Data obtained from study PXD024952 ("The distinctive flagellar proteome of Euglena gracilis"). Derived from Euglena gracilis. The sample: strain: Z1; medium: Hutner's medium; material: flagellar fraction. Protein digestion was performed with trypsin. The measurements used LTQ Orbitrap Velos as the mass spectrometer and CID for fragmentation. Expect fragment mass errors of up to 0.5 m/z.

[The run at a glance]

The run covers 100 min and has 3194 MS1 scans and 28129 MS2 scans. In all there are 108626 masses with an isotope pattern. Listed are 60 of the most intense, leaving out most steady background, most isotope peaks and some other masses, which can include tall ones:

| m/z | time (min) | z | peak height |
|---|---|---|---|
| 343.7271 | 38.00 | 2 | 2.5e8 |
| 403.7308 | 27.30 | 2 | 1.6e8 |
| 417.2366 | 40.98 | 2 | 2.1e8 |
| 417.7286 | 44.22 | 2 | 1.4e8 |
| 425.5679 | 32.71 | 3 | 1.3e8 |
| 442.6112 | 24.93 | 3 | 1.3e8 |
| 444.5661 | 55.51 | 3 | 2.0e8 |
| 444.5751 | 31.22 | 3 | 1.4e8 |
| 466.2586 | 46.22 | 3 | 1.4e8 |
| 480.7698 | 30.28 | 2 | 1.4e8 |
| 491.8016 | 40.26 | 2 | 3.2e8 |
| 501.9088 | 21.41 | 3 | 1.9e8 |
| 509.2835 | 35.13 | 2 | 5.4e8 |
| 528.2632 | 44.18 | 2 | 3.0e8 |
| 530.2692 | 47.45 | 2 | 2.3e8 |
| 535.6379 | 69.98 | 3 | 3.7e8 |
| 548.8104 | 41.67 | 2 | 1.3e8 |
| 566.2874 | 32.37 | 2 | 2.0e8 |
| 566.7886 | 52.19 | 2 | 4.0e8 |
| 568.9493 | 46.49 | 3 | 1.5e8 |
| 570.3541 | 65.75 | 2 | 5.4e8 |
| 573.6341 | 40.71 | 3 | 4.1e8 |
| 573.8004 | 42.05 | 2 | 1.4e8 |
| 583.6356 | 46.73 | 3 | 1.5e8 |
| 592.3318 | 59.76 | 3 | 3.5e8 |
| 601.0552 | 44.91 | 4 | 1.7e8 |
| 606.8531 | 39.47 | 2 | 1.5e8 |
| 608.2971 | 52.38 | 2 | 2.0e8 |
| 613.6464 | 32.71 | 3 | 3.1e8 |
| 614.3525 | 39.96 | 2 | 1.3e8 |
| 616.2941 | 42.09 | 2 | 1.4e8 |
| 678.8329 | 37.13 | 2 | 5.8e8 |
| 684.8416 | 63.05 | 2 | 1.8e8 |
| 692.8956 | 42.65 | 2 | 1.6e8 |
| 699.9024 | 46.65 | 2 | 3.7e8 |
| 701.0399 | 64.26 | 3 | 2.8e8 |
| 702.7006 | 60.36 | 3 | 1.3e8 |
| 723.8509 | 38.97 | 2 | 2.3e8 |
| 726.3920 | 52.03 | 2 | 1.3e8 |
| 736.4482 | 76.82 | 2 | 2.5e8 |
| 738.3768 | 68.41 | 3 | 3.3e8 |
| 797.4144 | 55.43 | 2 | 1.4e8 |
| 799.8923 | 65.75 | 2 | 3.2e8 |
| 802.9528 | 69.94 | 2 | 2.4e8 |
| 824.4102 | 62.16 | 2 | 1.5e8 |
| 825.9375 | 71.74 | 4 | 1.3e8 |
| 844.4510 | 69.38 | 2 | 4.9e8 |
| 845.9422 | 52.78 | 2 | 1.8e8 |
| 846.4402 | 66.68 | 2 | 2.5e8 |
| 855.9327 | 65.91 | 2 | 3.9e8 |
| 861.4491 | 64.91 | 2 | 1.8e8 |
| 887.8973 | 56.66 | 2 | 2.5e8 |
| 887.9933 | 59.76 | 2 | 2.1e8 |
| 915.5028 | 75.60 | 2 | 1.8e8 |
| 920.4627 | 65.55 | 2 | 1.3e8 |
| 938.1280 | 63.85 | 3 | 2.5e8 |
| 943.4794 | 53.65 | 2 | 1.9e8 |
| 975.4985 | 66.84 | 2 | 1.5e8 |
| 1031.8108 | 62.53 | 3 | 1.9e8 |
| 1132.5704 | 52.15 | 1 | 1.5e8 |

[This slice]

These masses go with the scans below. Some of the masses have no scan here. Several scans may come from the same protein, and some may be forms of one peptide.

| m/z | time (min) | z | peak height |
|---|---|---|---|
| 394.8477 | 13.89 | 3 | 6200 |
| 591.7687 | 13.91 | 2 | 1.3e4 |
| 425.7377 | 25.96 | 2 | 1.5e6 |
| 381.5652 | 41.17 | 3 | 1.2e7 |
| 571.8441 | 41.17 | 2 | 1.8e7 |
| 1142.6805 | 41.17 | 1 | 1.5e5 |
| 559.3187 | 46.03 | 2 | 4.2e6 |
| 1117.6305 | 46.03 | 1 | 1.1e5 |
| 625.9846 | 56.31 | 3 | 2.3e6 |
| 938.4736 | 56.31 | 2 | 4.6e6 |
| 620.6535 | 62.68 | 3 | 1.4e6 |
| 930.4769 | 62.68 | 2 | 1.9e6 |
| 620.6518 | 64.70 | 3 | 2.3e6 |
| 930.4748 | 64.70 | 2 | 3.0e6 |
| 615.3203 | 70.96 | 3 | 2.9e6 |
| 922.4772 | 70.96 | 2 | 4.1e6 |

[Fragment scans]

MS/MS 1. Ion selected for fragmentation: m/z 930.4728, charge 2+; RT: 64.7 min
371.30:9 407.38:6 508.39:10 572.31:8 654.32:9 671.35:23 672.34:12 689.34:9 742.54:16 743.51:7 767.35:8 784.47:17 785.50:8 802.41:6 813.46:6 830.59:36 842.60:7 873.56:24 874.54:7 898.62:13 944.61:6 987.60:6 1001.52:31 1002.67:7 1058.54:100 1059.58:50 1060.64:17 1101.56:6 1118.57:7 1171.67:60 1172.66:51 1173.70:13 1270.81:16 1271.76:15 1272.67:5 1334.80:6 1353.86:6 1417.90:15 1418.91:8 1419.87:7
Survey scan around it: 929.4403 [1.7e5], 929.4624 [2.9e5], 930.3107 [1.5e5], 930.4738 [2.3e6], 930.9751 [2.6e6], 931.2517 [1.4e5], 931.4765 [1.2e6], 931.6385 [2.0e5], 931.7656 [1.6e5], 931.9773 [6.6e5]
Best candidate: TVNQM[+15.9949]VIGGAMAYTFLK
Assignment confidence: 0.99
Assigned peaks: 407.38: y3 | 508.39: y4 | 742.54: y6 | 873.56: y7 | 944.61: y8 | 1001.52: y9 | 1058.54: y10 | 1171.67: y11 | 1270.81: y12 | 1417.90: y13 | 830.59: y15(2+) | 689.34: b6 | 802.41: b7 | 987.60: b10 | 1118.57: b11 | 654.32: y5-NH3 | 572.31: b5-H2O | 784.47: b7-H2O | 842.60: b8-NH3 | 898.62: b9-H2O | 1101.56: b11-NH3 | 1334.80: b13-H2O | 671.35: y5 or b6-H2O | 743.51: y6 13C | 874.54: y7 13C | 1002.67: y9 13C | 1059.58: y10 13C | 1172.66: y11 13C | 1271.76: y12 13C | 1418.91: y13 13C

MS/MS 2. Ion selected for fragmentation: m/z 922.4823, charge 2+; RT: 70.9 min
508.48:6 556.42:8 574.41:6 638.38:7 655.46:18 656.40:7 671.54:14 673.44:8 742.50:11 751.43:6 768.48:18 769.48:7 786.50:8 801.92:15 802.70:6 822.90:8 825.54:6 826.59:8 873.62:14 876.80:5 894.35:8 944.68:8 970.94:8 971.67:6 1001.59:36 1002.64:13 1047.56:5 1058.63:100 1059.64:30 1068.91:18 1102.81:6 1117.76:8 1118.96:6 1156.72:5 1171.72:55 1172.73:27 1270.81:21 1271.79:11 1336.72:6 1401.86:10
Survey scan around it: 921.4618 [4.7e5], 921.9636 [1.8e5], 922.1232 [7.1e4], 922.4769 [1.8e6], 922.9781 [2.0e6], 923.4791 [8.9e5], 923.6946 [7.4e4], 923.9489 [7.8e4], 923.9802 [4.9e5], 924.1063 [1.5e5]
Against scan 1, the neutral mass is about 15.98 Da lighter. The peaks in common include scan 1's y4, y6, y7, y8, y9, y10, y11 and y12. Shifted by that mass: scan 1's b6 to 673.44, b7 to 786.50, b10 to 971.67, b11 to 1102.81, y13 to 1401.86.
Best candidate: TVNQMVIGGAMAYTFLK
Assignment confidence: 0.99
Assigned peaks: 508.48: y4 | 671.54: y5 | 742.50: y6 | 873.62: y7 | 944.68: y8 | 1001.59: y9 | 1058.63: y10 | 1171.72: y11 | 1270.81: y12 | 1401.86: y13 | 822.90: y15(2+) | 574.41: b5 | 673.44: b6 | 786.50: b7 | 971.67: b10 | 1102.81: b11 | 1336.72: b13 | 556.42: b5-H2O | 655.46: b6-H2O | 768.48: b7-H2O | 825.54: b8-H2O | 826.59: b8-NH3 | 1156.72: b12-NH3 | 1002.64: y9 13C | 1059.64: y10 13C | 1172.73: y11 13C | 1271.79: y12 13C

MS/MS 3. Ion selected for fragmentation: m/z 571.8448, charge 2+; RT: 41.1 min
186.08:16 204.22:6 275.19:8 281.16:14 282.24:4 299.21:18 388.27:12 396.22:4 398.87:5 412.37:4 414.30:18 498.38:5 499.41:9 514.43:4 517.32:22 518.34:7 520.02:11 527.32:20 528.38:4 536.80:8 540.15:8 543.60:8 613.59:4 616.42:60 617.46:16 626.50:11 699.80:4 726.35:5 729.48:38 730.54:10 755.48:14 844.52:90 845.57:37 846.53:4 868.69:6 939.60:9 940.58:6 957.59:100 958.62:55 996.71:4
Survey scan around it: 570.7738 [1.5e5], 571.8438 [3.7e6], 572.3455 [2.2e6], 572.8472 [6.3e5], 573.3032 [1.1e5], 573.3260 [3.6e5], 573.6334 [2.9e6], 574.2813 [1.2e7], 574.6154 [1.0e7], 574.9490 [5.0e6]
Best candidate: GKIDIVELAGK
Assignment confidence: 0.99
Assigned peaks: 204.22: y2 | 275.19: y3 | 388.27: y4 | 517.32: y5 | 616.42: y6 | 729.48: y7 | 844.52: y8 | 957.59: y9 | 543.60: y10(2+) | 186.08: b2 | 299.21: b3 | 414.30: b4 | 527.32: b5 | 626.50: b6 | 755.48: b7 | 868.69: b8 | 939.60: b9 | 996.71: b10 | 281.16: b3-H2O | 396.22: b4-H2O | 518.34: y5 13C | 528.38: b5 13C | 617.46: y6 13C | 730.54: y7 13C | 845.57: y8 13C | 958.62: y9 13C

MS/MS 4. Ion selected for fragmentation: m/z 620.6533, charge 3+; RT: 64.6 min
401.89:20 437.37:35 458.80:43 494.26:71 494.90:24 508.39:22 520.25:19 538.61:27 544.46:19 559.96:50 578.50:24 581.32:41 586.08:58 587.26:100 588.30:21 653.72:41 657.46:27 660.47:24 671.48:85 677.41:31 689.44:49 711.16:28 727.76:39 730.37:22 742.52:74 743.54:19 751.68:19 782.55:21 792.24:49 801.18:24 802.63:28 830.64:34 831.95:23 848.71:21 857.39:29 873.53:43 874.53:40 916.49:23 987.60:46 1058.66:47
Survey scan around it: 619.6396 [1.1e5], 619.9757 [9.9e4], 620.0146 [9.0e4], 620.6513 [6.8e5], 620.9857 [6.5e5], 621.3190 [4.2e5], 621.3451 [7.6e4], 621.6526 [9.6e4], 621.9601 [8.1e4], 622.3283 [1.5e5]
Same neutral mass as scan 1, in a different charge state and at about the same time. Recurring here: that scan's b6, b7, b10, y4, y6, y7, y10 and y15(2+).
Best candidate: TVNQM[+15.9949]VIGGAMAYTFLK
Assignment confidence: 0.99
Assigned peaks: 508.39: y4 | 671.48: y5 | 742.52: y6 | 873.53: y7 | 437.37: y7(2+) | 1058.66: y10 | 830.64: y15(2+) | 689.44: b6 | 802.63: b7 | 401.89: b7(2+) | 916.49: b9 | 458.80: b9(2+) | 987.60: b10 | 494.26: b10(2+) | 559.96: b11(2+) | 727.76: b14(2+) | 801.18: b15(2+) | 857.39: b16(2+) | 848.71: b16-H2O(2+) | 743.54: y6 13C

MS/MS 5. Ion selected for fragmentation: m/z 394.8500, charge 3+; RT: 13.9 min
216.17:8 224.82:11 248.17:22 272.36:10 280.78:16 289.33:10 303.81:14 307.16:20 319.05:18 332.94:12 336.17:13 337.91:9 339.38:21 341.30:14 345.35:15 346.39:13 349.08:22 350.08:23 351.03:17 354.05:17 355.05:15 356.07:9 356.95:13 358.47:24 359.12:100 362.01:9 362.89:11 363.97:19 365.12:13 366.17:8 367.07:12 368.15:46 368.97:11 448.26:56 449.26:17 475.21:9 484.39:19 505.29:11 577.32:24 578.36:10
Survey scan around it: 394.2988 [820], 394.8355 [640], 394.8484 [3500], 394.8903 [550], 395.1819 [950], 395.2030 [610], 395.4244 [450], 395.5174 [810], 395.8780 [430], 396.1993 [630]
Best candidate: SKC[+57.0215]ETEAETK
Assignment confidence: 0.99
Assigned peaks: 248.17: y2 | 448.26: y4 | 577.32: y5 | 289.33: y5(2+) | 484.39: y8(2+) | 216.17: b2 | 505.29: b4 | 303.81: b5(2+) | 368.15: b6(2+) | 449.26: y4 13C | 578.36: y5 13C

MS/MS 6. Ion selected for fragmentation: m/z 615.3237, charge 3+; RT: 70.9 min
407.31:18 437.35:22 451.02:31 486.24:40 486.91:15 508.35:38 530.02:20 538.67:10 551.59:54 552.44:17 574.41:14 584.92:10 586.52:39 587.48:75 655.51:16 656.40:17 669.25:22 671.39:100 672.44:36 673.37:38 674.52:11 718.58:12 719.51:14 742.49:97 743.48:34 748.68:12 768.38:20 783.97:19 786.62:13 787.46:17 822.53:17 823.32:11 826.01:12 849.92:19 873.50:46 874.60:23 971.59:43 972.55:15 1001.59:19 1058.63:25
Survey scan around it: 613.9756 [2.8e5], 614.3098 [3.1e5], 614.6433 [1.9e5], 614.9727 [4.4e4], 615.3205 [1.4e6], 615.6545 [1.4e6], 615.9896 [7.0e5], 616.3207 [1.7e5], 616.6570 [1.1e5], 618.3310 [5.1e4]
The same neutral mass as scan 2, at another charge and at about the same time. Recurring here: scan 2's b10, y4, y5, y6, y7, y9, y10 and y15(2+).
Best candidate: TVNQMVIGGAMAYTFLK
Assignment confidence: 0.99
Assigned peaks: 407.31: y3 | 508.35: y4 | 671.39: y5 | 742.49: y6 | 873.50: y7 | 437.35: y7(2+) | 1001.59: y9 | 1058.63: y10 | 530.02: y10(2+) | 586.52: y11(2+) | 822.53: y15(2+) | 574.41: b5 | 673.37: b6 | 451.02: b9(2+) | 971.59: b10 | 486.24: b10(2+) | 551.59: b11(2+) | 587.48: b12(2+) | 719.51: b14(2+) | 849.92: b16(2+) | 656.40: b6-NH3 | 768.38: b7-H2O | 783.97: b15-H2O(2+) | 672.44: y5 13C | 674.52: b6 13C | 743.48: y6 13C | 874.60: y7 13C | 972.55: b10 13C

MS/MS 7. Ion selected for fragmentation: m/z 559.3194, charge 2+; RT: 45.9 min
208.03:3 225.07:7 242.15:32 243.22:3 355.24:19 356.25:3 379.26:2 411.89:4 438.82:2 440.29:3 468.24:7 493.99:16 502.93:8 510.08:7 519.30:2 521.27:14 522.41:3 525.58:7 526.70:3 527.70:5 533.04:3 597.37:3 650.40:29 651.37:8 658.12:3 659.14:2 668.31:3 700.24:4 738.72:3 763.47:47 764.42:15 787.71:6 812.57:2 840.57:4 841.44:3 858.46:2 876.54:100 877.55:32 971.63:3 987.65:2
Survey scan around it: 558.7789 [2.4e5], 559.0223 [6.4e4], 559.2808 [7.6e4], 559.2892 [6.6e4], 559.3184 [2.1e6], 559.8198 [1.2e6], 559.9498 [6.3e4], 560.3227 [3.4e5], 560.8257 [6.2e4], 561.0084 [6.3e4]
Best candidate: IQLLENM[+15.9949]LK
Assignment confidence: 0.99
Assigned peaks: 521.27: y4 | 650.40: y5 | 763.47: y6 | 876.54: y7 | 438.82: y7(2+) | 502.93: y8(2+) | 242.15: b2 | 355.24: b3 | 468.24: b4 | 597.37: b5 | 971.63: b8 | 987.65: y8-NH3 | 493.99: y8-H2O(2+) | 225.07: b2-NH3 | 840.57: b7-H2O | 440.29: a4 | 356.25: b3 13C | 522.41: y4 13C | 651.37: y5 13C | 764.42: y6 13C | 877.55: y7 13C

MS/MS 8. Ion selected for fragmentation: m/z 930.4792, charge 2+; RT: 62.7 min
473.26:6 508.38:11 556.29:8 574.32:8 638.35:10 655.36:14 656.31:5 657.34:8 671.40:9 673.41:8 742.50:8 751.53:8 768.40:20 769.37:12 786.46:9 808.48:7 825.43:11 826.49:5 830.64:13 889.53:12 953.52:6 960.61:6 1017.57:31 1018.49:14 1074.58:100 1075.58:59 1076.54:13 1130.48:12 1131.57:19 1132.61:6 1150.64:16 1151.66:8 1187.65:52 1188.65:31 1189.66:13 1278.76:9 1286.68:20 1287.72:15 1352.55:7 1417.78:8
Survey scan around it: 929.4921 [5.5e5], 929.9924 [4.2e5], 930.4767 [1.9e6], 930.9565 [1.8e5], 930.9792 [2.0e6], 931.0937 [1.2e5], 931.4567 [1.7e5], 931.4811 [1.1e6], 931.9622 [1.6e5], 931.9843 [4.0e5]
The same neutral mass as scan 4, in a different charge state, but 2 min earlier. A modification may sit on another residue here, which would move the fragments between the two sites. Recurring here: scan 4's y4, y5, y6 and y15(2+).
Best candidate: TVNQMVIGGAM[+15.9949]AYTFLK
Assignment confidence: 0.99
Assigned peaks: 508.38: y4 | 671.40: y5 | 742.50: y6 | 889.53: y7 | 960.61: y8 | 1017.57: y9 | 1074.58: y10 | 1187.65: y11 | 1286.68: y12 | 1417.78: y13 | 830.64: y15(2+) | 574.32: b5 | 673.41: b6 | 786.46: b7 | 1189.66: b12 | 1352.55: b13 | 556.29: b5-H2O | 655.36: b6-H2O | 768.40: b7-H2O | 825.43: b8-H2O | 953.52: b10-H2O | 1018.49: y9 13C | 1075.58: y10 13C | 1188.65: y11 13C | 1287.72: y12 13C

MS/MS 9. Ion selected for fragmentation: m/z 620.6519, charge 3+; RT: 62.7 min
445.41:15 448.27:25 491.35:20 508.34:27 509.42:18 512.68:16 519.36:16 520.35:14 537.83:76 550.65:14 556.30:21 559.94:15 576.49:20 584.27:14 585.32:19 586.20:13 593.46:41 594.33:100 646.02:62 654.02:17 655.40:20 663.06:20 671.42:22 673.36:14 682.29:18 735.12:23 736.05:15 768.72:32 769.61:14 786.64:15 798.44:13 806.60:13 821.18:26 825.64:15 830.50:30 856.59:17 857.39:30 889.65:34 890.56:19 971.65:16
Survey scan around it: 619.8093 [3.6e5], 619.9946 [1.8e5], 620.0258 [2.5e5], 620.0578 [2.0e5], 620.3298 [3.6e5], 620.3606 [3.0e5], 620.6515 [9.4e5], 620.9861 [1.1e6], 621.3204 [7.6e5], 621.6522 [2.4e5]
Same precursor as scan 4, but 2 min earlier. A modification may sit on another residue here, which would move the fragments between the two sites. Shared peaks include that scan's b11(2+), b16(2+), y4, y5 and y15(2+).
Best candidate: TVNQMVIGGAM[+15.9949]AYTFLK
Assignment confidence: 0.90
Assigned peaks: 508.34: y4 | 671.42: y5 | 889.65: y7 | 537.83: y10(2+) | 594.33: y11(2+) | 830.50: y15(2+) | 673.36: b6 | 786.64: b7 | 971.65: b10 | 559.94: b11(2+) | 857.39: b16(2+) | 491.35: y4-NH3 | 556.30: b5-H2O | 655.40: b6-H2O | 890.56: y7 13C

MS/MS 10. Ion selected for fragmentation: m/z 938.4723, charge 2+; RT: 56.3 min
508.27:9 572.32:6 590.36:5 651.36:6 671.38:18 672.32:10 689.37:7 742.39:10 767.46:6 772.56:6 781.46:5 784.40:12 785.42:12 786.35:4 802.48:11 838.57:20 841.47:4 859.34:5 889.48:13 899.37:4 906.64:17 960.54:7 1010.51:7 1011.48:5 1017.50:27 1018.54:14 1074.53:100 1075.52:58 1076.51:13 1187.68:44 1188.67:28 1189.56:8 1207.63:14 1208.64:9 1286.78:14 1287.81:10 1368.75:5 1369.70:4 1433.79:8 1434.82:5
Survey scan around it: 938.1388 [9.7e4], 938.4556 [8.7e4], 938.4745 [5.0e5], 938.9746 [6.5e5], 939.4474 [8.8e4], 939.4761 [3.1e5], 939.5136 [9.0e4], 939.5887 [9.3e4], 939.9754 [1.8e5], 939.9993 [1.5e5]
Compared with scan 8, this peptide measures about 15.99 Da heavier. Recurring here: that scan's y4, y6, y7, y8, y9, y10, y11 and y12. Shifted by that mass: scan 8's b5 to 590.36, b6 to 689.37, b7 to 802.48, b13 to 1368.75, y13 to 1433.79.
Best candidate: TVNQM[+15.9949]VIGGAM[+15.9949]AYTFLK
Assignment confidence: 0.99
Assigned peaks: 508.27: y4 | 742.39: y6 | 889.48: y7 | 960.54: y8 | 1017.50: y9 | 1074.53: y10 | 1187.68: y11 | 1286.78: y12 | 1433.79: y13 | 781.46: y14(2+) | 838.57: y15(2+) | 590.36: b5 | 689.37: b6 | 802.48: b7 | 859.34: b8 | 1368.75: b13 | 772.56: y14-H2O(2+) | 572.32: b5-H2O | 784.40: b7-H2O | 785.42: b7-NH3 | 841.47: b8-H2O | 899.37: b9-NH3 | 671.38: y5 or b6-H2O | 786.35: b7-NH3 13C | 1018.54: y9 13C | 1075.52: y10 13C | 1188.67: y11 13C | 1287.81: y12 13C | 1369.70: b13 13C | 1434.82: y13 13C

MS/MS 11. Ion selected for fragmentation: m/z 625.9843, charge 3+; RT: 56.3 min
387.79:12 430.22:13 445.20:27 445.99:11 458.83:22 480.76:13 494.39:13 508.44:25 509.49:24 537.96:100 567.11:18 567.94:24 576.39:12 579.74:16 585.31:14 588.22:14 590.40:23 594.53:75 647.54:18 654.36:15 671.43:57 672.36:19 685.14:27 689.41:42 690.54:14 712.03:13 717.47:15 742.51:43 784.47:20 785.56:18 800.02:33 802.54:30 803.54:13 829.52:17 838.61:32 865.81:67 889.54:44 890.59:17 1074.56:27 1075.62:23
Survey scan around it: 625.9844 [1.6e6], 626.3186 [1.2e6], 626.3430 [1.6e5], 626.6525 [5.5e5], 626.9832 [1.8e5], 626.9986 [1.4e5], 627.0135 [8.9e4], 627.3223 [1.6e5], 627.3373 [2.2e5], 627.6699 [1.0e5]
The same neutral mass as scan 10, at another charge and at about the same time. Shared peaks include scan 10's b5, b6, b7, y4, y6, y7, y10 and y15(2+).
Best candidate: TVNQM[+15.9949]VIGGAM[+15.9949]AYTFLK
Assignment confidence: 0.99
Assigned peaks: 508.44: y4 | 671.43: y5 | 742.51: y6 | 889.54: y7 | 480.76: y8(2+) | 1074.56: y10 | 537.96: y10(2+) | 594.53: y11(2+) | 717.47: y13(2+) | 838.61: y15(2+) | 590.40: b5 | 689.41: b6 | 802.54: b7 | 430.22: b8(2+) | 458.83: b9(2+) | 494.39: b10(2+) | 567.94: b11(2+) | 685.14: b13(2+) | 865.81: b16(2+) | 829.52: y15-H2O(2+) | 784.47: b7-H2O | 800.02: b15-H2O(2+) | 690.54: b6 13C | 803.54: b7 13C | 890.59: y7 13C | 1075.62: y10 13C

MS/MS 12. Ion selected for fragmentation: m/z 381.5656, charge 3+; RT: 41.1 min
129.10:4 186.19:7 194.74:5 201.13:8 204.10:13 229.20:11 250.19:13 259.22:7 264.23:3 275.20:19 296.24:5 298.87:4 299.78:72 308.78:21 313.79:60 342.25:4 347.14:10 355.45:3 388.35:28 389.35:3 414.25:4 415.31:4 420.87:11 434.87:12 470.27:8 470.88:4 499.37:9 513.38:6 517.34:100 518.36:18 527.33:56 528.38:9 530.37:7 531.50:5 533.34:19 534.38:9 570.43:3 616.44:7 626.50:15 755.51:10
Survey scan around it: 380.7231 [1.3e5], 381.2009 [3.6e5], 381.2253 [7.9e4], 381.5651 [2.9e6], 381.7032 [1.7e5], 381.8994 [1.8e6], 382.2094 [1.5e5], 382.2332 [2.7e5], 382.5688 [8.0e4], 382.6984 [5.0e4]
The same neutral mass as scan 3, at another charge and at about the same time. Shared peaks include scan 3's b5, b6, b7, y2, y3, y4, y5 and y6.
Best candidate: GKIDIVELAGK
Assignment confidence: 0.99
Assigned peaks: 204.10: y2 | 275.20: y3 | 388.35: y4 | 194.74: y4(2+) | 517.34: y5 | 259.22: y5(2+) | 616.44: y6 | 308.78: y6(2+) | 414.25: b4 | 527.33: b5 | 264.23: b5(2+) | 626.50: b6 | 313.79: b6(2+) | 755.51: b7 | 434.87: b8(2+) | 250.19: y5-H2O(2+) | 299.78: y6-H2O(2+) | 389.35: y4 13C | 518.36: y5 13C | 528.38: b5 13C

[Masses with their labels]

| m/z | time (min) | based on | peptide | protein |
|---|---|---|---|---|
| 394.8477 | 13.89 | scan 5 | SKC[+57.0215]ETEAETK | PGKS |
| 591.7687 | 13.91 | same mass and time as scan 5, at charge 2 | SKC[+57.0215]ETEAETK | PGKS |
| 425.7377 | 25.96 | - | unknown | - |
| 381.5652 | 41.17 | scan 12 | GKIDIVELAGK | PGKS |
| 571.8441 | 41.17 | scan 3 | GKIDIVELAGK | PGKS |
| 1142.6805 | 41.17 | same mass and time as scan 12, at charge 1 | GKIDIVELAGK | PGKS |
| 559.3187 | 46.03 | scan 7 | IQLLENM[+15.9949]LK | PGKS |
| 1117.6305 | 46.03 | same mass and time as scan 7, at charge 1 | IQLLENM[+15.9949]LK | PGKS |
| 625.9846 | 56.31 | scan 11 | TVNQM[+15.9949]VIGGAM[+15.9949]AYTFLK | PGKS |
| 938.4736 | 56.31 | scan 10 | TVNQM[+15.9949]VIGGAM[+15.9949]AYTFLK | PGKS |
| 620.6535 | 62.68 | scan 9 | TVNQMVIGGAM[+15.9949]AYTFLK | PGKS |
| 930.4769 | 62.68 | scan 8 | TVNQMVIGGAM[+15.9949]AYTFLK | PGKS |
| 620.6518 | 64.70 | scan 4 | TVNQM[+15.9949]VIGGAMAYTFLK | PGKS |
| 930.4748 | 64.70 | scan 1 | TVNQM[+15.9949]VIGGAMAYTFLK | PGKS |
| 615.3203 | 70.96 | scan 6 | TVNQMVIGGAMAYTFLK | PGKS |
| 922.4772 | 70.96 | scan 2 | TVNQMVIGGAMAYTFLK | PGKS |

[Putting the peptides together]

- Scans 1, 2, 3, 4, 5, 6, 7, 8, 9, 10, 11 and 12: 4 peptides of Phosphoglycerate kinase (PGKS, Q66PT2, Euglena gracilis). These scans cover residues 212-237, 246-255 and 257-267 of its 414 residues.